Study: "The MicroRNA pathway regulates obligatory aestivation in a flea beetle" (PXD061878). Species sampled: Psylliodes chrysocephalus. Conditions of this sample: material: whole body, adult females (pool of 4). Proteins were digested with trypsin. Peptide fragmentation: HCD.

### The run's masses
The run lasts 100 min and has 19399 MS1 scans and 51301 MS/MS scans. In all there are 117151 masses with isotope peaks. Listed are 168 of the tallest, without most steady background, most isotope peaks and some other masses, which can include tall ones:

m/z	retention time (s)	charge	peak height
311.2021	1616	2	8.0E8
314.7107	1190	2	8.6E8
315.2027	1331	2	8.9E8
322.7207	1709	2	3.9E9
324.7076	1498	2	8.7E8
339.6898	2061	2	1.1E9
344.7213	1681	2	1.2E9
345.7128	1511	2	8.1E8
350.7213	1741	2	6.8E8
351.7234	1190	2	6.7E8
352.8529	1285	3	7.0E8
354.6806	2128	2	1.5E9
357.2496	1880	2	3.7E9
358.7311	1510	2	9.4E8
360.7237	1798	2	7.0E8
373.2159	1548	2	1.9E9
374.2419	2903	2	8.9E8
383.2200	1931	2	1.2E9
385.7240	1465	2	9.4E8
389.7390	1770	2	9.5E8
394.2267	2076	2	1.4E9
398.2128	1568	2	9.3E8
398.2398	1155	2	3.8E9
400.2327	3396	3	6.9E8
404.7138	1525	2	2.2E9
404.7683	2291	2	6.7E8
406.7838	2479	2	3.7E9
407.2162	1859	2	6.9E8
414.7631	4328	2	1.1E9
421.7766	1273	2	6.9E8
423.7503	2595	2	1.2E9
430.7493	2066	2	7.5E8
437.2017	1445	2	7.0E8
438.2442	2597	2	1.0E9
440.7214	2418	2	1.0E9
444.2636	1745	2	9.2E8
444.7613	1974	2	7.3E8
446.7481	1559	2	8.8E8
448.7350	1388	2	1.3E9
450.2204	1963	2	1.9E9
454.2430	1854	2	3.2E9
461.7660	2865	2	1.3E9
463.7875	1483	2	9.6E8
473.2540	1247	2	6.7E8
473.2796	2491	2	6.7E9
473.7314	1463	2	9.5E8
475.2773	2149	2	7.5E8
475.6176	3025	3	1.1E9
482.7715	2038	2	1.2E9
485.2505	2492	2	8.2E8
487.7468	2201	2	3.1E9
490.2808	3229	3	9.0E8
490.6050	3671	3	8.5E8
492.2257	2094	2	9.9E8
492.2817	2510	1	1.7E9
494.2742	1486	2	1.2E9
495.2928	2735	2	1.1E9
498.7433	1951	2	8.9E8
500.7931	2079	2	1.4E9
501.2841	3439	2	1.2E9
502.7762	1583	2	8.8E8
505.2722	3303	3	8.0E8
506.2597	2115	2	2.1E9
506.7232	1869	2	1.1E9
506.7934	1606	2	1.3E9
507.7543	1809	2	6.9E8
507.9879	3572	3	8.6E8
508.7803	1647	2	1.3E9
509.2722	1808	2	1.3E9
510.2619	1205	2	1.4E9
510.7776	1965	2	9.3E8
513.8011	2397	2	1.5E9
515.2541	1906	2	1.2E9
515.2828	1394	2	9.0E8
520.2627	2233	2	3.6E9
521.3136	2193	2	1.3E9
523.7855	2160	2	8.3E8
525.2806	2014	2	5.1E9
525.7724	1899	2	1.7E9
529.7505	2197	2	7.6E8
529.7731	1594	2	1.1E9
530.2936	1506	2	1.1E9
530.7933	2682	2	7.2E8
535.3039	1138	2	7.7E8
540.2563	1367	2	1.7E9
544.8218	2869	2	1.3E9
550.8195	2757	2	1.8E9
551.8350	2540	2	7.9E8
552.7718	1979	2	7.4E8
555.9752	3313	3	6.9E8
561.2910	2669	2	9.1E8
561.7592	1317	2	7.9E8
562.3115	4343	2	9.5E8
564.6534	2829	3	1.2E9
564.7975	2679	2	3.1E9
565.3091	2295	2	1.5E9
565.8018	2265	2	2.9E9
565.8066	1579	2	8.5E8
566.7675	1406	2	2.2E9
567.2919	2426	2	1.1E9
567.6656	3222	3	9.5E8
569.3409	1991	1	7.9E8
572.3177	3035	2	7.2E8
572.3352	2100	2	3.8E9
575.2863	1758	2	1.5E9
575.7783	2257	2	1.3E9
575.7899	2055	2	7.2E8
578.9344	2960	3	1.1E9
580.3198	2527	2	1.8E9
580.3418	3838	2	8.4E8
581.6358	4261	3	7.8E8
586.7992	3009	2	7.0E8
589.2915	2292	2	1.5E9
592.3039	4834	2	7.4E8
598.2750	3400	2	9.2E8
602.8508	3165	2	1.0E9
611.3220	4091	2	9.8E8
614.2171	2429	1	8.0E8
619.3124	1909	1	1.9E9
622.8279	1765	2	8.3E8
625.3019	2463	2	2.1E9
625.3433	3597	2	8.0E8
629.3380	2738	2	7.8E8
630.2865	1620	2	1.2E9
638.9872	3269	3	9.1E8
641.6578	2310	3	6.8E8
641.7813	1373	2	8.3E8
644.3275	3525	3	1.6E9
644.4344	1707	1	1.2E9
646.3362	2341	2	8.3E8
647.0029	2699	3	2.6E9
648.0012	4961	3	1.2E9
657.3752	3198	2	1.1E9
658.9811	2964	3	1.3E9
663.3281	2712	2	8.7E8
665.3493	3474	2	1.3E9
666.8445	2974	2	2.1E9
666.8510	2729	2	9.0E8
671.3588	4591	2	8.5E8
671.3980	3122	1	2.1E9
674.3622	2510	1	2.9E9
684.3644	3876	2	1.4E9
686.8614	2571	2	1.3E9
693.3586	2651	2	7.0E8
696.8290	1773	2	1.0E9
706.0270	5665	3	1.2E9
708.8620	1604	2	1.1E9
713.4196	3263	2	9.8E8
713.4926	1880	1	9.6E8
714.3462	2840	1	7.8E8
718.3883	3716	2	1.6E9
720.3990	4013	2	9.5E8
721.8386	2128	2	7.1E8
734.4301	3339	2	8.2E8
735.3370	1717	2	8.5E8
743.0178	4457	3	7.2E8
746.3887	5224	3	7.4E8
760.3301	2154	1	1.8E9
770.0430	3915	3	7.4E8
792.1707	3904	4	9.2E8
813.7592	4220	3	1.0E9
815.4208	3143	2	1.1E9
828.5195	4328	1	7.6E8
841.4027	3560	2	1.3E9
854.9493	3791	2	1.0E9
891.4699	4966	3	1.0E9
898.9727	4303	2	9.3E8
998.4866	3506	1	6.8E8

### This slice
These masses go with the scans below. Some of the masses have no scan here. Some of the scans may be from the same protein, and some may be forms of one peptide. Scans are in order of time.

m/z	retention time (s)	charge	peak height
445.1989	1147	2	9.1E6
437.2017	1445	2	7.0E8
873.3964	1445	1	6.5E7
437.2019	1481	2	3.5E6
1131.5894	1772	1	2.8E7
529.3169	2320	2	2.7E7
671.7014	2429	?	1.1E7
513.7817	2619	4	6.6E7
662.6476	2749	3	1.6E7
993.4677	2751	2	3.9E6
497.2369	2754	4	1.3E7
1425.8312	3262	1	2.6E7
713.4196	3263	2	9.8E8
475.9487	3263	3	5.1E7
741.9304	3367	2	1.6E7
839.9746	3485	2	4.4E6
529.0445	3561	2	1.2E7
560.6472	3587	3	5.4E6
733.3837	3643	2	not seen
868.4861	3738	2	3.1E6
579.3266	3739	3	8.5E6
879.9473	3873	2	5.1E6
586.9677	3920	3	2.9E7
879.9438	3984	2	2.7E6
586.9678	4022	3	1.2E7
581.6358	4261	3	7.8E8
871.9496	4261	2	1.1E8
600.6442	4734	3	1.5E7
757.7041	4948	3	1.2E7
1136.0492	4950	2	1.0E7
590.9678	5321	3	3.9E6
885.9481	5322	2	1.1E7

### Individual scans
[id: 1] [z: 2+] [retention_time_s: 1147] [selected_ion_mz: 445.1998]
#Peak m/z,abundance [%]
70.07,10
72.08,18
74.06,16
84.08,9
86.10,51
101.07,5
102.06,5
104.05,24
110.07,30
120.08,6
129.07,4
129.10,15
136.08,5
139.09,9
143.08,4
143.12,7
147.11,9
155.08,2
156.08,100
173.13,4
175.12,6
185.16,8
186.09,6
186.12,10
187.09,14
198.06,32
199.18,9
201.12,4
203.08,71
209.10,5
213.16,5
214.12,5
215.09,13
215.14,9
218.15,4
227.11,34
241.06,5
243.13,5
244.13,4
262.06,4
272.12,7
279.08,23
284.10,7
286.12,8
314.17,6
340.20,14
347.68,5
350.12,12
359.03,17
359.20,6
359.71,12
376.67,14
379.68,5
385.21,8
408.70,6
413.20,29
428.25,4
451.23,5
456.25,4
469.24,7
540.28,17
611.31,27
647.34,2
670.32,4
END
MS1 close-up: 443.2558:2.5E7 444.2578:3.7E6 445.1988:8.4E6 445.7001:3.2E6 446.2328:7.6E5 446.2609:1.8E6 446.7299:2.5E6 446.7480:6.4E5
Best hit: MM[Oxidation]AAELAH
P(correct): 0.90
Also possible: M[Oxidation]MAAELAH (confidence 0.10)
What each peak is (best match): 156.08: y1, 227.11: y2, 340.20: y3, 469.24: y4, 540.28: y5, 611.31: y6, 379.68: y7++, 279.08: b2, 350.12: b3, 209.10: y2-H2O, 451.23: y4-H2O, 347.68: y7-CH4SO++, 215.09: b2-CH4SO, 286.12: b3-CH4SO, 670.32: b7-CH4SO, 413.20: parent-CH4SO++, 143.08: internal AA, 215.14: internal EL-CO, 243.13: internal EL, 272.12: internal AAE, 314.17: internal AEL, 385.21: internal AAEL, 86.10: imm L/I, 102.06: imm E, 104.05: imm M, 110.07: imm H

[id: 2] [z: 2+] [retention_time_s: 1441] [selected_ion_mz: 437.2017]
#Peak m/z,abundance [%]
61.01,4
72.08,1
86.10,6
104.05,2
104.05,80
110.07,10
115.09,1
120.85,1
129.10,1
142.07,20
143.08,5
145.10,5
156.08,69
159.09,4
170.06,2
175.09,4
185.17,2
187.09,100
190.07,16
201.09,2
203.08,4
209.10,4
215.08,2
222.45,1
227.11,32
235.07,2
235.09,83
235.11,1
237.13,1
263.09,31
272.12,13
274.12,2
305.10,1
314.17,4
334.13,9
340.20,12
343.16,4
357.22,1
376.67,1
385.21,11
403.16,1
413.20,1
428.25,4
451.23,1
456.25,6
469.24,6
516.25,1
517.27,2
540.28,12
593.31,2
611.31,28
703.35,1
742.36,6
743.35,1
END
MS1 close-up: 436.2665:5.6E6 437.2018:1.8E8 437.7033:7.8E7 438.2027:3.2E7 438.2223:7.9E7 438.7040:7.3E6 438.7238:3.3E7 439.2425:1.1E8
Compared with scan 1, the neutral mass is about 16.00 Da lighter. Recurring here: scan 1's y1, y2, y3, y4, y5 and y6. Moved by the same mass: that scan's b2 to 263.09, b3 to 334.13.
Best hit: MMAAELAH
P(correct): 0.99
What each peak is: 156.08: y1, 227.11: y2, 340.20: y3, 469.24: y4, 540.28: y5, 611.31: y6, 742.36: y7, 263.09: b2, 334.13: b3, 209.10: y2-H2O, 451.23: y4-H2O, 593.31: y6-H2O, 235.09: a2, 115.09: internal AA-CO, 143.08: internal AA, 175.09: internal MA-CO, 201.09: internal AE, 203.08: internal MA, 272.12: internal AAE, 274.12: internal MAA, 314.17: internal AEL, 385.21: internal AAEL, 403.16: internal MAAE, 86.10: imm L/I, 104.05: imm M, 110.07: imm H

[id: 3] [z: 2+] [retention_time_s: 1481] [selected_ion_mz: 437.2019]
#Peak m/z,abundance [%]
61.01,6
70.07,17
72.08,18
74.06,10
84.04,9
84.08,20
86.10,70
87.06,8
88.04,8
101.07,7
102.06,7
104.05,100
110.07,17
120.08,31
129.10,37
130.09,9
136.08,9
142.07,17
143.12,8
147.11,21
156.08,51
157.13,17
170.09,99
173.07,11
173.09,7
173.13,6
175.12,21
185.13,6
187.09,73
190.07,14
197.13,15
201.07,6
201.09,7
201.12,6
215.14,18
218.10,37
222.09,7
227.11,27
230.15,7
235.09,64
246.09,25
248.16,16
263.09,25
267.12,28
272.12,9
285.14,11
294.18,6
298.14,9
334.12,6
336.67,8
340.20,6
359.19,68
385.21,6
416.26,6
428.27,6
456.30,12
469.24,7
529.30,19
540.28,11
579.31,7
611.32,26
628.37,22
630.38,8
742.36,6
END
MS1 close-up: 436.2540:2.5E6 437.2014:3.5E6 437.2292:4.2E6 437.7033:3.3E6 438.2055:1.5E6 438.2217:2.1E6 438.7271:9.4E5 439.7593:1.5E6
Same precursor as scan 2. The peaks in common include that scan's b3, y1, y2, y3, y4, y5, y6 and y7.
Best hit: MMAAELAH
P(correct): 0.99
What each peak is: 156.08: y1, 227.11: y2, 340.20: y3, 469.24: y4, 540.28: y5, 611.32: y6, 742.36: y7, 263.09: b2, 334.12: b3, 235.09: a2, 272.12: internal AAE, 385.21: internal AAEL, 84.04: imm E-H2O, 86.10: imm L/I, 102.06: imm E, 104.05: imm M, 110.07: imm H

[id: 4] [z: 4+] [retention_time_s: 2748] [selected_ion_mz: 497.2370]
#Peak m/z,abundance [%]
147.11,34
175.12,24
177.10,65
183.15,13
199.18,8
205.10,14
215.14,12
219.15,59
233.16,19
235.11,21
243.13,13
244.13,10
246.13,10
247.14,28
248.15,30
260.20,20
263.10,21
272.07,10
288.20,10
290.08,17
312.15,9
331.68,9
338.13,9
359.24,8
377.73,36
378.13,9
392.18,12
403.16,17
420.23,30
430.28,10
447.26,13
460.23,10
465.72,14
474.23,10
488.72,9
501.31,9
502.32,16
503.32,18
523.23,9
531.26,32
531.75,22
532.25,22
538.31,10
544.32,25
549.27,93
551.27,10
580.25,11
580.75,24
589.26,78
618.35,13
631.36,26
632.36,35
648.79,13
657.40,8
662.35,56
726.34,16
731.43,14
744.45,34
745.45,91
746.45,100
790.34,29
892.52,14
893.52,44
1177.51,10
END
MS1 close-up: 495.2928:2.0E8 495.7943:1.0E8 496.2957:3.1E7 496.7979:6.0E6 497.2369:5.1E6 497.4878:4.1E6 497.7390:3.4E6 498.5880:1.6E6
Best hit: KDKEQGNFDDFLEC[Carbamidomethyl]LK
P(correct): 0.99
What each peak is: 147.11: y1, 260.20: y2, 420.23: y3, 549.27: y4, 662.35: y5, 331.68: y5++, 244.13: b2, 474.23: b8++, 531.75: b9++, 1177.51: b10, 589.26: b10++, 531.26: y4-H2O, 392.18: b7-NH3++, 465.72: b8-NH3++, 523.23: b9-NH3++, 580.25: b10-H2O++, 580.75: b10-NH3++, 378.13: internal FDD, 403.16: internal LEC[Carbamidomethyl], 532.25: b9++ M+1

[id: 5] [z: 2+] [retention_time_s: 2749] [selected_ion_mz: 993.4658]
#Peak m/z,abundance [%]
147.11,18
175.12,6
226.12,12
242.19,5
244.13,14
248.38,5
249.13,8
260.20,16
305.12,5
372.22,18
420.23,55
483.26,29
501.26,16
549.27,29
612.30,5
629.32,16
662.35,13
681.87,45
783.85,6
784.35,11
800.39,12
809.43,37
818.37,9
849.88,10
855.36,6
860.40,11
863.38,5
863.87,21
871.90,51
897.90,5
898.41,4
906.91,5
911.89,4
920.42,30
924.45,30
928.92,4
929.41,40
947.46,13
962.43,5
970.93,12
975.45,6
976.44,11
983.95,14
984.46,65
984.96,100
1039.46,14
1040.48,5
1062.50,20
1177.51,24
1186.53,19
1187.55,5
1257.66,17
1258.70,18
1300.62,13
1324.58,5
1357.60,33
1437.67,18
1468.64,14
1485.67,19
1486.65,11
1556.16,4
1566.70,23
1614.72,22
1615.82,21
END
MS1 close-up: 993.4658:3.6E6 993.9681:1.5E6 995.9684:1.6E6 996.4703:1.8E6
The same neutral mass as scan 4, at another charge and at about the same time. Recurring here: scan 4's b2, b10, y1, y2, y3, y4 and y5.
Best hit: KDKEQGNFDDFLEC[Carbamidomethyl]LK
P(correct): 0.99
What each peak is: 147.11: y1, 260.20: y2, 420.23: y3, 549.27: y4, 662.35: y5, 809.43: y6, 924.45: y7, 1039.46: y8, 1186.53: y9, 1357.60: y11, 1485.67: y12, 1614.72: y13, 871.90: y14++, 929.41: y15++, 244.13: b2, 372.22: b3, 501.26: b4, 629.32: b5, 800.39: b7, 947.46: b8, 1062.50: b9, 1177.51: b10, 1324.58: b11, 1437.67: b12, 1566.70: b13, 783.85: b13++, 863.87: b14++, 920.42: b15++, 242.19: y2-H2O, 1468.64: y12-NH3, 863.38: y14-NH3++, 226.12: b2-H2O, 483.26: b4-H2O, 612.30: b5-NH3, 855.36: b14-NH3++, 911.89: b15-NH3++, 984.46: parent-H2O++, 984.96: parent-NH3++, 784.35: b13++ M+1

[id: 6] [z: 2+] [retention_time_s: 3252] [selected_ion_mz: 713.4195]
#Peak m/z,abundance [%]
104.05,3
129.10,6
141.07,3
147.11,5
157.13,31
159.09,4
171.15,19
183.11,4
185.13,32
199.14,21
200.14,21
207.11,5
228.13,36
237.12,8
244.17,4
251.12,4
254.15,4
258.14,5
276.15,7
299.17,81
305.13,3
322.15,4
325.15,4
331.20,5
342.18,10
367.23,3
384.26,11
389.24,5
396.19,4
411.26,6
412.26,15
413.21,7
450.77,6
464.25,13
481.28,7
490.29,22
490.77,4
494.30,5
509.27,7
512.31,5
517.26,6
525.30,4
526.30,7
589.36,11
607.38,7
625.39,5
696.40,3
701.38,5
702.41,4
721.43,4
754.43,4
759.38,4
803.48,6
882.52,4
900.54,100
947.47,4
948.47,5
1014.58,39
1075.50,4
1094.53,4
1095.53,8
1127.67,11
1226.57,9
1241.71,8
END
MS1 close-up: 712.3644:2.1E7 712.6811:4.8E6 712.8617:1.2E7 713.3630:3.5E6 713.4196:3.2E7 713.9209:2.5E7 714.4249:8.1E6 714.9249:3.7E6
Best hit: ALNLNPTLVTIEK
P(correct): 0.99
What each peak is: 147.11: y1, 276.15: y2, 389.24: y3, 490.29: y4, 589.36: y5, 803.48: y7, 900.54: y8, 450.77: y8++, 1014.58: y9, 1127.67: y10, 1241.71: y11, 185.13: b2, 299.17: b3, 412.26: b4, 526.30: b5, 129.10: y1-H2O, 258.14: y2-H2O, 882.52: y8-H2O, 509.27: b5-NH3, 157.13: a2, 384.26: a4, 200.14: internal LN-CO, 228.13: internal LN, 342.18: internal NLN, 411.26: internal PTLV, 512.31: internal PTLVT, 625.39: internal PTLVTI

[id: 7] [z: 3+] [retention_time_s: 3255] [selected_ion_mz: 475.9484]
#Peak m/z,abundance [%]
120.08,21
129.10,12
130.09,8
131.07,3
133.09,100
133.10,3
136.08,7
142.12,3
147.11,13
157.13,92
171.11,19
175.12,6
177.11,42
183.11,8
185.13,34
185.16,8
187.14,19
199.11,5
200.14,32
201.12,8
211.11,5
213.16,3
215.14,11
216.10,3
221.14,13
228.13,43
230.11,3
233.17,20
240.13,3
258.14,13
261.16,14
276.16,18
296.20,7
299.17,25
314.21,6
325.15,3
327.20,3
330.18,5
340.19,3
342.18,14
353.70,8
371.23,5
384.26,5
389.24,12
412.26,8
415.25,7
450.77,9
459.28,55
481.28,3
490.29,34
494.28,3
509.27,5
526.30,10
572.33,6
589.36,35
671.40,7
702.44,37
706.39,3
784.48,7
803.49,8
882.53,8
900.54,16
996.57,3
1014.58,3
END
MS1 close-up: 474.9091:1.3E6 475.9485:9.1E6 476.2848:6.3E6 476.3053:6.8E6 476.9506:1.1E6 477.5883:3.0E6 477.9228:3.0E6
The same neutral mass as scan 6, in a different charge state and at about the same time. The peaks in common include that scan's y2, y3, y4, y5, y7, y8, y8++ and y9.
Best hit: ALNLNPTLVTIEK
P(correct): 0.99
What each peak is: 147.11: y1, 276.16: y2, 389.24: y3, 490.29: y4, 589.36: y5, 702.44: y6, 803.49: y7, 900.54: y8, 450.77: y8++, 1014.58: y9, 185.13: b2, 299.17: b3, 412.26: b4, 526.30: b5, 129.10: y1-H2O, 130.09: y1-NH3, 258.14: y2-H2O, 371.23: y3-H2O, 572.33: y5-NH3, 882.53: y8-H2O, 996.57: y9-H2O, 509.27: b5-NH3, 706.39: b7-H2O, 157.13: a2, 384.26: a4, 171.11: internal PT-CO, 183.11: internal VT-H2O, 185.16: internal LV-CO, 187.14: internal TL-CO, 199.11: internal PT, 200.14: internal LN-CO, 201.12: internal VT, 213.16: internal LV, 215.14: internal TL, 228.13: internal LN, 296.20: internal TLV-H2O, 314.21: internal TLV, 342.18: internal NLN, 415.25: internal TLVT

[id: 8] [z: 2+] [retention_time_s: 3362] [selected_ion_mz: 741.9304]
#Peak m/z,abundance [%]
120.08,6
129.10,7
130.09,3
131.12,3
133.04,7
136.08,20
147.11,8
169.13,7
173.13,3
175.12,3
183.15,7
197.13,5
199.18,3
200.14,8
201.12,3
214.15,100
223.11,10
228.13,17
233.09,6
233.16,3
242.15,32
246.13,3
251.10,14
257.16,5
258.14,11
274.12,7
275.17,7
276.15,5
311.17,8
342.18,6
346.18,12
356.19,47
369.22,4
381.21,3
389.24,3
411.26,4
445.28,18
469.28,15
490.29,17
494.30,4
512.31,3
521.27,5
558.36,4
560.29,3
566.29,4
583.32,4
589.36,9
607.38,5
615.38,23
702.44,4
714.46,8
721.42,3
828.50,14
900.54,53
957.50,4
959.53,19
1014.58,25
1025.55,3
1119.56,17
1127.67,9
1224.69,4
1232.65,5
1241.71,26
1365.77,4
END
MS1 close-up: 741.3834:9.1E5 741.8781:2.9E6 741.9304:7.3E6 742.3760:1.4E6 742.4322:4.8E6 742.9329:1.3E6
Relative to scan 6, the neutral mass is about 57.02 Da heavier. Shared peaks include that scan's y2, y3, y4, y5, y8, y9, y10 and y11. Moved by the same mass: that scan's b2 to 242.15, b3 to 356.19, b4 to 469.28, b5 to 583.32.
Best hit: [Carbamidomethyl]-ALNLNPTLVTIEK
P(correct): 0.70
What each peak is: 147.11: y1, 276.15: y2, 389.24: y3, 490.29: y4, 589.36: y5, 702.44: y6, 900.54: y8, 1014.58: y9, 1127.67: y10, 1241.71: y11, 242.15: b2, 356.19: b3, 469.28: b4, 583.32: b5, 129.10: y1-H2O, 130.09: y1-NH3, 258.14: y2-H2O, 1224.69: y11-NH3, 566.29: b5-NH3, 214.15: a2, 173.13: internal VT-CO, 200.14: internal LN-CO, 201.12: internal VT, 228.13: internal LN, 342.18: internal NLN, 411.26: internal PTLV

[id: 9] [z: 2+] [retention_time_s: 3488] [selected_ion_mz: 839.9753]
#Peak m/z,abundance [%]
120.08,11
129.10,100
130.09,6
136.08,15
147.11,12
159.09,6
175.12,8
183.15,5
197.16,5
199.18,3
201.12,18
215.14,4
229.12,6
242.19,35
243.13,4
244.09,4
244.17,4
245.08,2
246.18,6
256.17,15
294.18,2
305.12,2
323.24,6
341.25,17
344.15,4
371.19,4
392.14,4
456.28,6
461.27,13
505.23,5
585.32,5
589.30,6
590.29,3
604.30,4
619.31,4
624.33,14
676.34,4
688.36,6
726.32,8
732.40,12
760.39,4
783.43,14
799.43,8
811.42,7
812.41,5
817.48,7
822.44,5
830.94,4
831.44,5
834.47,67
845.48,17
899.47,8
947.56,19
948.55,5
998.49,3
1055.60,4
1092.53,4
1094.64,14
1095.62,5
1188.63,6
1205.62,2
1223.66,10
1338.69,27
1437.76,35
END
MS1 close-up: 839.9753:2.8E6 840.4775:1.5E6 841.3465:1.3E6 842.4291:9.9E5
Best hit: LKVDEFLPIYSQVK
P(correct): 0.99
What each peak is: 147.11: y1, 246.18: y2, 461.27: y4, 624.33: y5, 834.47: y7, 947.56: y8, 1094.64: y9, 1223.66: y10, 1338.69: y11, 1437.76: y12, 783.43: y13++, 242.19: b2, 341.25: b3, 456.28: b4, 585.32: b5, 732.40: b6, 845.48: b7, 1055.60: b9, 129.10: y1-H2O, 130.09: y1-NH3, 323.24: b3-H2O, 817.48: a7, 245.08: internal DE, 344.15: internal VDE, 392.14: internal DEF, 505.23: internal DEFL, 589.30: internal PIYSQ, 688.36: internal PIYSQV, 120.08: imm F, 136.08: imm Y

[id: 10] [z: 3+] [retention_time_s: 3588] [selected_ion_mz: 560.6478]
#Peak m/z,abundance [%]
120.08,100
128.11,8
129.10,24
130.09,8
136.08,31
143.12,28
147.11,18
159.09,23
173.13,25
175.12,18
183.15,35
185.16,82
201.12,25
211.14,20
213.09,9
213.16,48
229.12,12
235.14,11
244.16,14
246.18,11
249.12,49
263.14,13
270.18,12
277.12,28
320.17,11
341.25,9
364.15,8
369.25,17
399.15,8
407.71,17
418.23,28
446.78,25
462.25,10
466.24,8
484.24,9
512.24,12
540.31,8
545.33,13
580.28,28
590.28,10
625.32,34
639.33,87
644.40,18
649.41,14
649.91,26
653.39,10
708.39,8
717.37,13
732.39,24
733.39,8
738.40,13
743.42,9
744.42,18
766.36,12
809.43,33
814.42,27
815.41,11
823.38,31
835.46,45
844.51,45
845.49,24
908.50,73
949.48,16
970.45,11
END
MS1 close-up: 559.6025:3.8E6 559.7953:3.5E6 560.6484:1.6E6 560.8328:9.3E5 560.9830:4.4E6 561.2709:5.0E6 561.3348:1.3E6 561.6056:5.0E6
Compared with scan 9, this peptide measures about 0.99 Da heavier. The peaks in common include that scan's b3, b6, y1 and y2. Shifted by that mass: that scan's y4 to 462.25, y5 to 625.32, y7 to 835.46.
Best hit: LKVDEFLPIYSQ[Deamidated]VK
P(correct): 0.95
What each peak is: 147.11: y1, 246.18: y2, 462.25: y4, 625.32: y5, 738.40: y6, 835.46: y7, 418.23: y7++, 341.25: b3, 732.39: b6, 129.10: y1-H2O, 130.09: y1-NH3, 590.28: internal PIYSQ[Deamidated], 120.08: imm F, 136.08: imm Y

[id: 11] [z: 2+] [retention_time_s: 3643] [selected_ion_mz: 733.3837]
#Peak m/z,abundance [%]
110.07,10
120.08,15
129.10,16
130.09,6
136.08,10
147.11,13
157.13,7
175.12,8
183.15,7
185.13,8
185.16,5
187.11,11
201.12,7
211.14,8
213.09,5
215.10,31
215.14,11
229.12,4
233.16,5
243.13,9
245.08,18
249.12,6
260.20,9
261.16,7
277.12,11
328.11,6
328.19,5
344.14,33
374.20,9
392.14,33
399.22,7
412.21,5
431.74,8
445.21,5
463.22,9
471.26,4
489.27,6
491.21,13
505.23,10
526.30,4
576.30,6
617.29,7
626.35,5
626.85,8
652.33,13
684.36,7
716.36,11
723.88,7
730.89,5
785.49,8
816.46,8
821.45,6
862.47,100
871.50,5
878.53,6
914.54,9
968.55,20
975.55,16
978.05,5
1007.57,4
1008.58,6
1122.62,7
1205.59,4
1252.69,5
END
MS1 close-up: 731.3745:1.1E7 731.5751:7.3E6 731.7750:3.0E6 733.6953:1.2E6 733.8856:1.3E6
Best hit: VDEFLPIYS[Formyl]QVK
P(correct): 0.85
What each peak is: 147.11: y1, 652.33: y5, 862.47: y7, 431.74: y7++, 975.55: y8, 1122.62: y9, 215.10: b2, 344.14: b3, 491.21: b4, 129.10: y1-H2O, 130.09: y1-NH3, 471.26: y4-H2O, 374.20: y6-H2O++, 187.11: a2, 463.22: a4, 183.15: internal LP-CO, 211.14: internal LP, 233.16: internal FL-CO, 245.08: internal DE, 249.12: internal EF-CO, 261.16: internal FL, 277.12: internal EF, 392.14: internal DEF, 505.23: internal DEFL, 617.29: internal PIYS[Formyl]Q, 716.36: internal PIYS[Formyl]QV, 120.08: imm F, 136.08: imm Y

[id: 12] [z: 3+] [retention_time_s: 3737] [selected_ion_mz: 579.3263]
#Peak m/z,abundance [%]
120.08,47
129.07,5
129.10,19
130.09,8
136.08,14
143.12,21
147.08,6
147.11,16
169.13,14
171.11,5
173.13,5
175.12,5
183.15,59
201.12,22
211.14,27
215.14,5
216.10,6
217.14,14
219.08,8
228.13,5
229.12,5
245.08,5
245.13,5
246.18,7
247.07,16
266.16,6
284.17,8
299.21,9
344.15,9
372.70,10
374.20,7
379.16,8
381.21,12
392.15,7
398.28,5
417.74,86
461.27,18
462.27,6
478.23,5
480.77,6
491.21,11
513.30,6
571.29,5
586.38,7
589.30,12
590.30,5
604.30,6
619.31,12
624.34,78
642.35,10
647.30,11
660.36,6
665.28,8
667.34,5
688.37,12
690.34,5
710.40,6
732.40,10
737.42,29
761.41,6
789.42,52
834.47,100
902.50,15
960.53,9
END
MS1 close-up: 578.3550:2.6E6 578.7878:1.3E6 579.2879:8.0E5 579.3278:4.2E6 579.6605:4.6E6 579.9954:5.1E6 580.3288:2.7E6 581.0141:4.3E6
Relative to scan 9, this peptide measures about 57.02 Da heavier. Shared peaks include that scan's y1, y2, y4, y5 and y7. Shifted by that mass: that scan's b2 to 299.21, b3 to 398.28, b4 to 513.30, b5 to 642.35, b6 to 789.42.
Best hit: [Carbamidomethyl]-LKVDEFLPIYSQVK
P(correct): 0.85
What each peak is: 147.11: y1, 246.18: y2, 461.27: y4, 624.34: y5, 737.42: y6, 834.47: y7, 417.74: y7++, 171.11: b1, 299.21: b2, 398.28: b3, 513.30: b4, 642.35: b5, 789.42: b6, 902.50: b7, 129.10: y1-H2O, 130.09: y1-NH3, 143.12: a1, 183.15: internal LP-CO, 211.14: internal LP, 216.10: internal SQ, 228.13: internal QV, 245.08: internal DE, 344.15: internal VDE, 379.16: internal YSQ, 392.15: internal DEF, 491.21: internal VDEF, 589.30: internal PIYSQ, 688.37: internal PIYSQV, 120.08: imm F, 136.08: imm Y

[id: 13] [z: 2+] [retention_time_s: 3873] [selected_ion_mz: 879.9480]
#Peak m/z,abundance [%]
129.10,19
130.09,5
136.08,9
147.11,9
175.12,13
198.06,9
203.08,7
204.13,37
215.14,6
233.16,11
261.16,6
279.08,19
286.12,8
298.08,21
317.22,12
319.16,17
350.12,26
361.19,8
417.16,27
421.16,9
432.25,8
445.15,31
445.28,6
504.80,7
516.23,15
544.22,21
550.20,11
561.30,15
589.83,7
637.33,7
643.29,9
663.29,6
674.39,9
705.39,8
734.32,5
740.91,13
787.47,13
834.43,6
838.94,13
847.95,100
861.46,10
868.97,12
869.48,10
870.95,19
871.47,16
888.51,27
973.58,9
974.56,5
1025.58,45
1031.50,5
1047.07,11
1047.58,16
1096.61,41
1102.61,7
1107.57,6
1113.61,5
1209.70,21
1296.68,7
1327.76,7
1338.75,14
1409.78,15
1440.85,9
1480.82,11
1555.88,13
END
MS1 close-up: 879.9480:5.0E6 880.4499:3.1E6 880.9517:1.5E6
Against scan 1, the neutral mass is about 869.50 Da heavier. The peaks in common include scan 1's b2 and b3. Moved by the same mass: scan 1's y1 to 1025.58 (y9 here), y2 to 1096.61 (y10 here), y3 to 1209.70 (y11 here), y4 to 1338.75 (y12 here), y5 to 1409.78 (y13 here).
Best hit: M[Oxidation]MAAELAHTLLSLGER
P(correct): 0.65
Also possible: MM[Oxidation]AAELAHTLLSLGER (confidence 0.35)
What each peak is (best match): 175.12: y1, 361.19: y3, 561.30: y5, 674.39: y6, 787.47: y7, 888.51: y8, 1025.58: y9, 1096.61: y10, 1209.70: y11, 1338.75: y12, 1409.78: y13, 705.39: y13++, 1480.82: y14, 740.91: y14++, 279.08: b2, 350.12: b3, 421.16: b4, 550.20: b5, 663.29: b6, 734.32: b7, 286.12: b3-CH4SO, 847.95: parent-CH4SO++, 870.95: parent-H2O++

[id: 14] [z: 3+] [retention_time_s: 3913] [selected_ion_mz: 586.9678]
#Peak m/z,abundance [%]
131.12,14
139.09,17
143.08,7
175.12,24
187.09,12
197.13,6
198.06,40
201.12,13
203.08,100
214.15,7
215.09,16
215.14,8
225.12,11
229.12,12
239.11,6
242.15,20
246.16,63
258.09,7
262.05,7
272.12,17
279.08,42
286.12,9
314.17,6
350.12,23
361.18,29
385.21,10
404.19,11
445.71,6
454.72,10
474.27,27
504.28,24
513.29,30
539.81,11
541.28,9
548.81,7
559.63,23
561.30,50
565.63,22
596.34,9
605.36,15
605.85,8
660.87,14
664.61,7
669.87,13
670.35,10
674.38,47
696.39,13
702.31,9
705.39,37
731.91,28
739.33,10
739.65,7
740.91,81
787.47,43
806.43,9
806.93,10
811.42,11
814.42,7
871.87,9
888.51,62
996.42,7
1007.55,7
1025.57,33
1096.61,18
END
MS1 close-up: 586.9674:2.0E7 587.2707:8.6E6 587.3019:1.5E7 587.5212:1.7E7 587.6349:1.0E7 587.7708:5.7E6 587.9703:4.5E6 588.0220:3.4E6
Relative to scan 1, this peptide measures about 869.50 Da heavier. Recurring here: scan 1's b2 and b3. Moved by the same mass, divided by the ion's charge: scan 1's y1 to 1025.57 (y9 here), y2 to 1096.61 (y10 here), y7++ to 814.42 (y15++ here).
Best hit: MM[Oxidation]AAELAHTLLSLGER
P(correct): 0.65
Also possible: M[Oxidation]MAAELAHTLLSLGER (confidence 0.35)
What each peak is (best match): 175.12: y1, 361.18: y3, 474.27: y4, 561.30: y5, 674.38: y6, 787.47: y7, 888.51: y8, 1025.57: y9, 513.29: y9++, 1096.61: y10, 548.81: y10++, 669.87: y12++, 705.39: y13++, 740.91: y14++, 814.42: y15++, 279.08: b2, 350.12: b3, 1007.55: y9-H2O, 504.28: y9-H2O++, 539.81: y10-H2O++, 596.34: y11-H2O++, 660.87: y12-H2O++, 696.39: y13-H2O++, 731.91: y14-H2O++, 215.09: b2-CH4SO, 286.12: b3-CH4SO, 565.63: parent-CH4SO+++, 143.08: internal AA, 197.13: internal TL-H2O, 201.12: internal LS, 215.14: internal TL, 239.11: internal HT, 272.12: internal AAE, 314.17: internal AEL, 385.21: internal AAEL

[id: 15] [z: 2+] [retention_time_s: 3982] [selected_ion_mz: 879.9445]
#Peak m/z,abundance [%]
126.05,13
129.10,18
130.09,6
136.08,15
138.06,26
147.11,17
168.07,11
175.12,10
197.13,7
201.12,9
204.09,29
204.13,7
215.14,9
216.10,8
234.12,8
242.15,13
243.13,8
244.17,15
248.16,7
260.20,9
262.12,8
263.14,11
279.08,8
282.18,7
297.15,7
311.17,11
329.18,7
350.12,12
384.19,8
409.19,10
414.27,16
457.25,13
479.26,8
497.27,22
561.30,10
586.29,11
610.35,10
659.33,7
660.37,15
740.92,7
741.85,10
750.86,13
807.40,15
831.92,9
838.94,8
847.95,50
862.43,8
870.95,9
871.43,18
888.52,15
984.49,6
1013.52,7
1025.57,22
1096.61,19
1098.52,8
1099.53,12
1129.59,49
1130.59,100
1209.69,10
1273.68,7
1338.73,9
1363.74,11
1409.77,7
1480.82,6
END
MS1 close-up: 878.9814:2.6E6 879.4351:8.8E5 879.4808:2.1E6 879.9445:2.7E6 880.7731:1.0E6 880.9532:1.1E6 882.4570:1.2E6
Against scan 1, this peptide measures about 869.49 Da heavier. The peaks in common include scan 1's b2 and b3. Shifted by that mass: that scan's y1 to 1025.57 (y9 here), y2 to 1096.61 (y10 here), y3 to 1209.69 (y11 here), y4 to 1338.73 (y12 here), y5 to 1409.77 (y13 here).
Best hit: M[Oxidation]MAAELAHTLLSLGER
P(correct): 0.55
Also possible: MM[Oxidation]AAELAHTLLSLGER (confidence 0.40)
What each peak is (best match): 175.12: y1, 561.30: y5, 888.52: y8, 1025.57: y9, 1096.61: y10, 1209.69: y11, 1338.73: y12, 1409.77: y13, 1480.82: y14, 740.92: y14++, 279.08: b2, 350.12: b3, 847.95: parent-CH4SO++, 870.95: parent-H2O++, 871.43: parent-NH3++

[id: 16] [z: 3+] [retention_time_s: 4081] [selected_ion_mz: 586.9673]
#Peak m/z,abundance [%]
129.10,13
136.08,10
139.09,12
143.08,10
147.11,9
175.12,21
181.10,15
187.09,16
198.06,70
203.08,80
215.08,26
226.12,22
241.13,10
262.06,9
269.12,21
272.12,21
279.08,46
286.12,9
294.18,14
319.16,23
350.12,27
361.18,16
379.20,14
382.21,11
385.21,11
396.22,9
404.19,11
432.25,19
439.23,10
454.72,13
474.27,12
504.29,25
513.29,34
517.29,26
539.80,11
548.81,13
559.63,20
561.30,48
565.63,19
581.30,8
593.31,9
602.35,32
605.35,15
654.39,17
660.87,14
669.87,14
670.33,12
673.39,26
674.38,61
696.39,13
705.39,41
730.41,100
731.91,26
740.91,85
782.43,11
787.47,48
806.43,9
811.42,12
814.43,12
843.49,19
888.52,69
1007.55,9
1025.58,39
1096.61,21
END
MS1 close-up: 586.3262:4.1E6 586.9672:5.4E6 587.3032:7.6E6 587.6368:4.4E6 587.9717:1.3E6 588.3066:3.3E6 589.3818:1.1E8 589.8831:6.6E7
Relative to scan 1, the neutral mass is about 869.50 Da heavier. Shared peaks include that scan's b2 and b3. Shifted by that mass, divided by the ion's charge: that scan's y1 to 1025.58 (y9 here), y2 to 1096.61 (y10 here), y7++ to 814.43 (y15++ here).
Best hit: MM[Oxidation]AAELAHTLLSLGER
P(correct): 0.80
Also possible: M[Oxidation]MAAELAHTLLSLGER (confidence 0.20)
What each peak is (best match): 175.12: y1, 361.18: y3, 181.10: y3++, 474.27: y4, 561.30: y5, 674.38: y6, 787.47: y7, 888.52: y8, 1025.58: y9, 513.29: y9++, 1096.61: y10, 548.81: y10++, 605.35: y11++, 669.87: y12++, 705.39: y13++, 740.91: y14++, 814.43: y15++, 279.08: b2, 350.12: b3, 1007.55: y9-H2O, 504.29: y9-H2O++, 539.80: y10-H2O++, 660.87: y12-H2O++, 696.39: y13-H2O++, 731.91: y14-H2O++, 782.43: y15-CH4SO++, 215.08: b2-CH4SO, 565.63: parent-CH4SO+++, 581.30: parent-NH3+++, 143.08: internal AA, 272.12: internal AAE, 385.21: internal AAEL

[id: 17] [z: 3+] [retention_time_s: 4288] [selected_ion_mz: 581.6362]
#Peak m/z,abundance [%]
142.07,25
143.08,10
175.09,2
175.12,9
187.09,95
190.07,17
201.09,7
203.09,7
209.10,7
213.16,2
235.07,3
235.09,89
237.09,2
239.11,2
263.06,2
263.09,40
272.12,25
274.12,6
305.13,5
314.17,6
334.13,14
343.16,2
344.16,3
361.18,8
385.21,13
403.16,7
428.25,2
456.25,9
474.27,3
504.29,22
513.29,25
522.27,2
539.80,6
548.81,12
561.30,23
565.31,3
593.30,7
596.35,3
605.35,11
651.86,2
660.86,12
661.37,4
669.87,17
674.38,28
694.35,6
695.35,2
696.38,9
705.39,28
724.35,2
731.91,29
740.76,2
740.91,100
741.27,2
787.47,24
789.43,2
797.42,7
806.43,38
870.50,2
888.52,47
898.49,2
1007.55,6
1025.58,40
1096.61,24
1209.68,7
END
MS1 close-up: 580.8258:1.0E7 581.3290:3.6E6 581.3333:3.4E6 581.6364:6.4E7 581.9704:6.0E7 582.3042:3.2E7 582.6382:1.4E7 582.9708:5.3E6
Compared with scan 3, the neutral mass is about 869.50 Da heavier. The peaks in common include scan 3's b2 and b3. Shifted by that mass: that scan's y1 to 1025.58 (y9 here), y2 to 1096.61 (y10 here).
Best hit: MMAAELAHTLLSLGER
P(correct): 0.99
What each peak is: 175.12: y1, 361.18: y3, 474.27: y4, 561.30: y5, 674.38: y6, 787.47: y7, 888.52: y8, 1025.58: y9, 513.29: y9++, 1096.61: y10, 548.81: y10++, 605.35: y11++, 669.87: y12++, 705.39: y13++, 740.91: y14++, 806.43: y15++, 263.09: b2, 334.13: b3, 344.16: y3-NH3, 870.50: y8-H2O, 504.29: y9-H2O++, 539.80: y10-H2O++, 596.35: y11-H2O++, 660.86: y12-H2O++, 696.38: y13-H2O++, 731.91: y14-H2O++, 797.42: y15-H2O++, 235.09: a2, 143.08: internal AA, 175.09: internal MA-CO, 201.09: internal AE, 203.09: internal MA, 209.10: internal AH, 239.11: internal HT, 272.12: internal AAE, 274.12: internal MAA, 314.17: internal AEL, 385.21: internal AAEL, 403.16: internal MAAE

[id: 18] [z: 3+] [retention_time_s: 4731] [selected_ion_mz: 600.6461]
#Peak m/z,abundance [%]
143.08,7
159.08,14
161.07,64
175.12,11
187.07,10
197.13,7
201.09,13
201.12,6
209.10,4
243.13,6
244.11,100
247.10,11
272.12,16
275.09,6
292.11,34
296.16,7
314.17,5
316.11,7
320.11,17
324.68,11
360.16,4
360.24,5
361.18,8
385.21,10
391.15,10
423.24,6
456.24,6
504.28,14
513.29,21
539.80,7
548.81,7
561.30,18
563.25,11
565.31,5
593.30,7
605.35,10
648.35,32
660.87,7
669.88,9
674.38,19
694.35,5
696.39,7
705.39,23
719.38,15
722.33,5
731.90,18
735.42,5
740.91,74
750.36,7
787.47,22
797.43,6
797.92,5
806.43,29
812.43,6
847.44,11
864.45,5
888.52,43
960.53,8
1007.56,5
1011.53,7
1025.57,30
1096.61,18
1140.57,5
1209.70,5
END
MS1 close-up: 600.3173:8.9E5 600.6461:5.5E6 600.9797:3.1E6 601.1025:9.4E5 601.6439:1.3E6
Relative to scan 17, this peptide measures about 57.03 Da heavier. Recurring here: that scan's y9++, y10, y10++, y11++, y12++, y13++, y14++ and y15++. Shifted by that mass: that scan's b2 to 320.11, b3 to 391.15.
Best hit: [Carbamidomethyl]-MMAAELAHTLLSLGER
P(correct): 0.75
Also possible: M[Carbamidomethyl]MAAELAHTLLSLGER (confidence 0.10)
What each peak is (best match): 175.12: y1, 361.18: y3, 561.30: y5, 674.38: y6, 787.47: y7, 888.52: y8, 1025.57: y9, 513.29: y9++, 1096.61: y10, 548.81: y10++, 1209.70: y11, 605.35: y11++, 669.88: y12++, 705.39: y13++, 740.91: y14++, 806.43: y15++, 320.11: b2, 391.15: b3, 1007.56: y9-H2O, 504.28: y9-H2O++, 539.80: y10-H2O++, 660.87: y12-H2O++, 696.39: y13-H2O++, 731.90: y14-H2O++, 797.43: y15-H2O++, 797.92: y15-NH3++, 161.07: a1, 292.11: a2, 143.08: internal AA, 159.08: internal GE-CO, 187.07: internal GE, 201.09: internal AE, 201.12: internal LS, 209.10: internal AH, 243.13: internal EL, 272.12: internal AAE, 296.16: internal AEL-H2O, 314.17: internal AEL, 385.21: internal AAEL, 423.24: internal LAHT

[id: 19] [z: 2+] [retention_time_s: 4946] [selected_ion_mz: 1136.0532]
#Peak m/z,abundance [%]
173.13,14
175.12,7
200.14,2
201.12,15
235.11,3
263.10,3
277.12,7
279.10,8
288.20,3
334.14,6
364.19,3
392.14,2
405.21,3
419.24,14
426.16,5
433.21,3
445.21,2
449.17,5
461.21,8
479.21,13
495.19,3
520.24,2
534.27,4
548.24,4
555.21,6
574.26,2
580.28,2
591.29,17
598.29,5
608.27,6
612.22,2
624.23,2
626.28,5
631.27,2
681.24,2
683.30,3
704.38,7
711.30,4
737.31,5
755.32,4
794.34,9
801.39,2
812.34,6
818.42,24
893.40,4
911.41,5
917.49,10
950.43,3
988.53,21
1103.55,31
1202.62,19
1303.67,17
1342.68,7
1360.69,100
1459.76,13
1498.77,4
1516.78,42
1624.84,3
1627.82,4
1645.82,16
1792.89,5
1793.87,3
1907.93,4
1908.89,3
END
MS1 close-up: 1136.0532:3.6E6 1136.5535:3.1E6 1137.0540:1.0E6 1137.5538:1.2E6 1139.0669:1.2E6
Best hit: SIYDFEGVGTVDAVNLGDMLR
P(correct): 0.99
What each peak is: 175.12: y1, 288.20: y2, 419.24: y3, 534.27: y4, 591.29: y5, 704.38: y6, 818.42: y7, 917.49: y8, 988.53: y9, 1103.55: y10, 1202.62: y11, 1303.67: y12, 1360.69: y13, 1459.76: y14, 1516.78: y15, 1645.82: y16, 1792.89: y17, 1907.93: y18, 201.12: b2, 364.19: b3, 479.21: b4, 626.28: b5, 755.32: b6, 812.34: b7, 911.41: b8, 801.39: y7-NH3, 1342.68: y13-H2O, 1498.77: y15-H2O, 1627.82: y16-H2O, 461.21: b4-H2O, 608.27: b5-H2O, 737.31: b6-H2O, 794.34: b7-H2O, 893.40: b8-H2O, 950.43: b9-H2O, 173.13: a2, 598.29: a5, 235.11: internal DF-CO, 263.10: internal DF, 277.12: internal FE, 279.10: internal YD, 334.14: internal FEG, 392.14: internal DFE, 433.21: internal FEGV, 449.17: internal DFEG, 555.21: internal YDFE

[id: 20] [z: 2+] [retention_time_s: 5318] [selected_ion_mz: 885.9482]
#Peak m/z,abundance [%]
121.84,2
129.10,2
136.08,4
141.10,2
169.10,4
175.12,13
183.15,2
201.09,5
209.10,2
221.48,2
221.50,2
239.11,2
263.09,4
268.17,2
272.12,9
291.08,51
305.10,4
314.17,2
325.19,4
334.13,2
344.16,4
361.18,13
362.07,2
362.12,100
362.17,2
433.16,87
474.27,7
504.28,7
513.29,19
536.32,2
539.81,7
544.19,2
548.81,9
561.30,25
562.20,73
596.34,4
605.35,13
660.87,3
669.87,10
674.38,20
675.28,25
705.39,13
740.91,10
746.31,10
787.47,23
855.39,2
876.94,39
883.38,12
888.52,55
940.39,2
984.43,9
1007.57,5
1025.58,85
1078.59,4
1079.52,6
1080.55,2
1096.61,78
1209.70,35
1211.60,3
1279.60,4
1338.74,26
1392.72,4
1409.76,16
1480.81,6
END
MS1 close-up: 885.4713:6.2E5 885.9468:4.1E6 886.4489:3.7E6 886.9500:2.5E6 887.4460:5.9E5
Relative to scan 17, this peptide measures about 28.00 Da heavier. The peaks in common include scan 17's y9, y9++, y10, y10++, y11++, y12++, y13++ and y14++. Moved by the same mass: that scan's b2 to 291.08, b3 to 362.12.
Best hit: [Formyl]-MMAAELAHTLLSLGER
P(correct): 0.90
What each peak is: 175.12: y1, 361.18: y3, 474.27: y4, 561.30: y5, 674.38: y6, 787.47: y7, 888.52: y8, 1025.58: y9, 513.29: y9++, 1096.61: y10, 548.81: y10++, 1209.70: y11, 605.35: y11++, 1338.74: y12, 669.87: y12++, 705.39: y13++, 1480.81: y14, 740.91: y14++, 291.08: b2, 362.12: b3, 433.16: b4, 562.20: b5, 675.28: b6, 746.31: b7, 883.38: b8, 984.43: b9, 344.16: y3-NH3, 1007.57: y9-H2O, 504.28: y9-H2O++, 1078.59: y10-H2O, 539.81: y10-H2O++, 596.34: y11-H2O++, 660.87: y12-H2O++, 544.19: b5-H2O, 263.09: a2, 334.13: a3, 855.39: a8, 876.94: parent-H2O++, 201.09: internal AE, 209.10: internal AH, 239.11: internal HT, 272.12: internal AAE, 314.17: internal AEL

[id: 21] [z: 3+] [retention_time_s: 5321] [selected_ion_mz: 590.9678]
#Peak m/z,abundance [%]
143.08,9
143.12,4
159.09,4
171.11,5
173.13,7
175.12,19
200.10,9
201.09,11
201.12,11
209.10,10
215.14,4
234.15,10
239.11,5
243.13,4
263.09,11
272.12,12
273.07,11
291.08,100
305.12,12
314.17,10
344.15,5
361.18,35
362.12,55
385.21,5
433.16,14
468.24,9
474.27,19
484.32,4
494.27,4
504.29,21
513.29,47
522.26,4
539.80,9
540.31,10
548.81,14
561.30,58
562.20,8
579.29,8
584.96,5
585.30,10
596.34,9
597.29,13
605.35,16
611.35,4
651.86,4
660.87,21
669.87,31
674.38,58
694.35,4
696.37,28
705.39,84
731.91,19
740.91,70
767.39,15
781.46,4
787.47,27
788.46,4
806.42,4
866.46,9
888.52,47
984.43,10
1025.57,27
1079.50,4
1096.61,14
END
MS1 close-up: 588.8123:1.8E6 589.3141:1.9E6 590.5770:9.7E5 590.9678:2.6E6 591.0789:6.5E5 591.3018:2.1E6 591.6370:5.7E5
The same neutral mass as scan 20, at another charge and at about the same time. The peaks in common include that scan's y9, y9++, y10, y10++, y11++, y12++, y13++ and y14++.
Best hit: [Formyl]-MMAAELAHTLLSLGER
P(correct): 0.80
What each peak is: 175.12: y1, 361.18: y3, 474.27: y4, 561.30: y5, 674.38: y6, 787.47: y7, 888.52: y8, 1025.57: y9, 513.29: y9++, 1096.61: y10, 548.81: y10++, 605.35: y11++, 669.87: y12++, 705.39: y13++, 740.91: y14++, 494.27: y14+++, 806.42: y15++, 291.08: b2, 362.12: b3, 433.16: b4, 562.20: b5, 984.43: b9, 344.15: y3-NH3, 504.29: y9-H2O++, 539.80: y10-H2O++, 596.34: y11-H2O++, 660.87: y12-H2O++, 731.91: y14-H2O++, 273.07: b2-H2O, 1079.50: b10-H2O, 263.09: a2, 584.96: parent-H2O+++, 143.08: internal AA, 143.12: internal LG-CO, 171.11: internal LG, 173.13: internal LS-CO, 201.09: internal AE, 201.12: internal LS, 209.10: internal AH, 215.14: internal TL, 239.11: internal HT, 243.13: internal EL, 272.12: internal AAE, 314.17: internal AEL, 385.21: internal AAEL, 540.31: y10-H2O++ M+1

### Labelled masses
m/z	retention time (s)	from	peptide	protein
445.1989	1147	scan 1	MM[Oxidation]AAELAH (site uncertain)	Myosin light chain alkali (A0A9P0GK47)
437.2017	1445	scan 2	MMAAELAH	Myosin light chain alkali (A0A9P0GK47)
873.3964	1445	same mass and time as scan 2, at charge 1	MMAAELAH	Myosin light chain alkali (A0A9P0GK47)
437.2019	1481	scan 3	MMAAELAH	Myosin light chain alkali (A0A9P0GK47)
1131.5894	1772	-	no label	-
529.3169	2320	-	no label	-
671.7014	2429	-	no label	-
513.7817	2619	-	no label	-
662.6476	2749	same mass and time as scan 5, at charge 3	KDKEQGNFDDFLEC[Carbamidomethyl]LK	Myosin light chain alkali (A0A9P0GK47)
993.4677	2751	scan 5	KDKEQGNFDDFLEC[Carbamidomethyl]LK	Myosin light chain alkali (A0A9P0GK47)
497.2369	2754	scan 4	KDKEQGNFDDFLEC[Carbamidomethyl]LK	Myosin light chain alkali (A0A9P0GK47)
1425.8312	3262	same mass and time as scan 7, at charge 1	ALNLNPTLVTIEK	Myosin light chain alkali (A0A9P0GK47)
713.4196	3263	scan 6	ALNLNPTLVTIEK	Myosin light chain alkali (A0A9P0GK47)
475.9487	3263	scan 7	ALNLNPTLVTIEK	Myosin light chain alkali (A0A9P0GK47)
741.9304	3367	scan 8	[Carbamidomethyl]-ALNLNPTLVTIEK (uncertain)	Myosin light chain alkali (A0A9P0GK47), if the peptide is right
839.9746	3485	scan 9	LKVDEFLPIYSQVK	Myosin light chain alkali (A0A9P0GK47)
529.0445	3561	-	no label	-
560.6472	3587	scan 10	LKVDEFLPIYSQ[Deamidated]VK	Myosin light chain alkali (A0A9P0GK47)
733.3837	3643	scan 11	VDEFLPIYS[Formyl]QVK	Myosin light chain alkali (A0A9P0GK47)
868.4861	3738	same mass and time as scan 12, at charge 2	[Carbamidomethyl]-LKVDEFLPIYSQVK	Myosin light chain alkali (A0A9P0GK47)
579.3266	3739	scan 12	[Carbamidomethyl]-LKVDEFLPIYSQVK	Myosin light chain alkali (A0A9P0GK47)
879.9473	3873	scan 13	M[Oxidation]MAAELAHTLLSLGER (site uncertain)	Myosin light chain alkali (A0A9P0GK47)
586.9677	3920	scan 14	MM[Oxidation]AAELAHTLLSLGER (site uncertain)	Myosin light chain alkali (A0A9P0GK47)
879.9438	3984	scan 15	M[Oxidation]MAAELAHTLLSLGER (site uncertain)	Myosin light chain alkali (A0A9P0GK47)
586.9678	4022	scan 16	MM[Oxidation]AAELAHTLLSLGER (site uncertain)	Myosin light chain alkali (A0A9P0GK47)
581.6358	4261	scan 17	MMAAELAHTLLSLGER	Myosin light chain alkali (A0A9P0GK47)
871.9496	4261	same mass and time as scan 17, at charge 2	MMAAELAHTLLSLGER	Myosin light chain alkali (A0A9P0GK47)
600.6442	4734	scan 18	[Carbamidomethyl]-MMAAELAHTLLSLGER (site uncertain)	Myosin light chain alkali (A0A9P0GK47)
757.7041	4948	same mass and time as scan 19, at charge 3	SIYDFEGVGTVDAVNLGDMLR	Myosin light chain alkali (A0A9P0GK47)
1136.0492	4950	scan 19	SIYDFEGVGTVDAVNLGDMLR	Myosin light chain alkali (A0A9P0GK47)
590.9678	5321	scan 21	[Formyl]-MMAAELAHTLLSLGER (uncertain)	Myosin light chain alkali (A0A9P0GK47), if the peptide is right
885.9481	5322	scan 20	[Formyl]-MMAAELAHTLLSLGER	Myosin light chain alkali (A0A9P0GK47)

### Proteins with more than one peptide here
- Scans 1, 2, 3, 4, 5, 6, 7, 9, 10, 11, 12, 13, 14, 15, 16, 17, 18, 19 and 20: 7 peptides of Myosin light chain alkali (PSYICH_LOCUS12988, A0A9P0GK47). These scans cover residues 17-50, 62-91 and 101-116 of its 150 residues. Scans 8 and 21 may belong here too.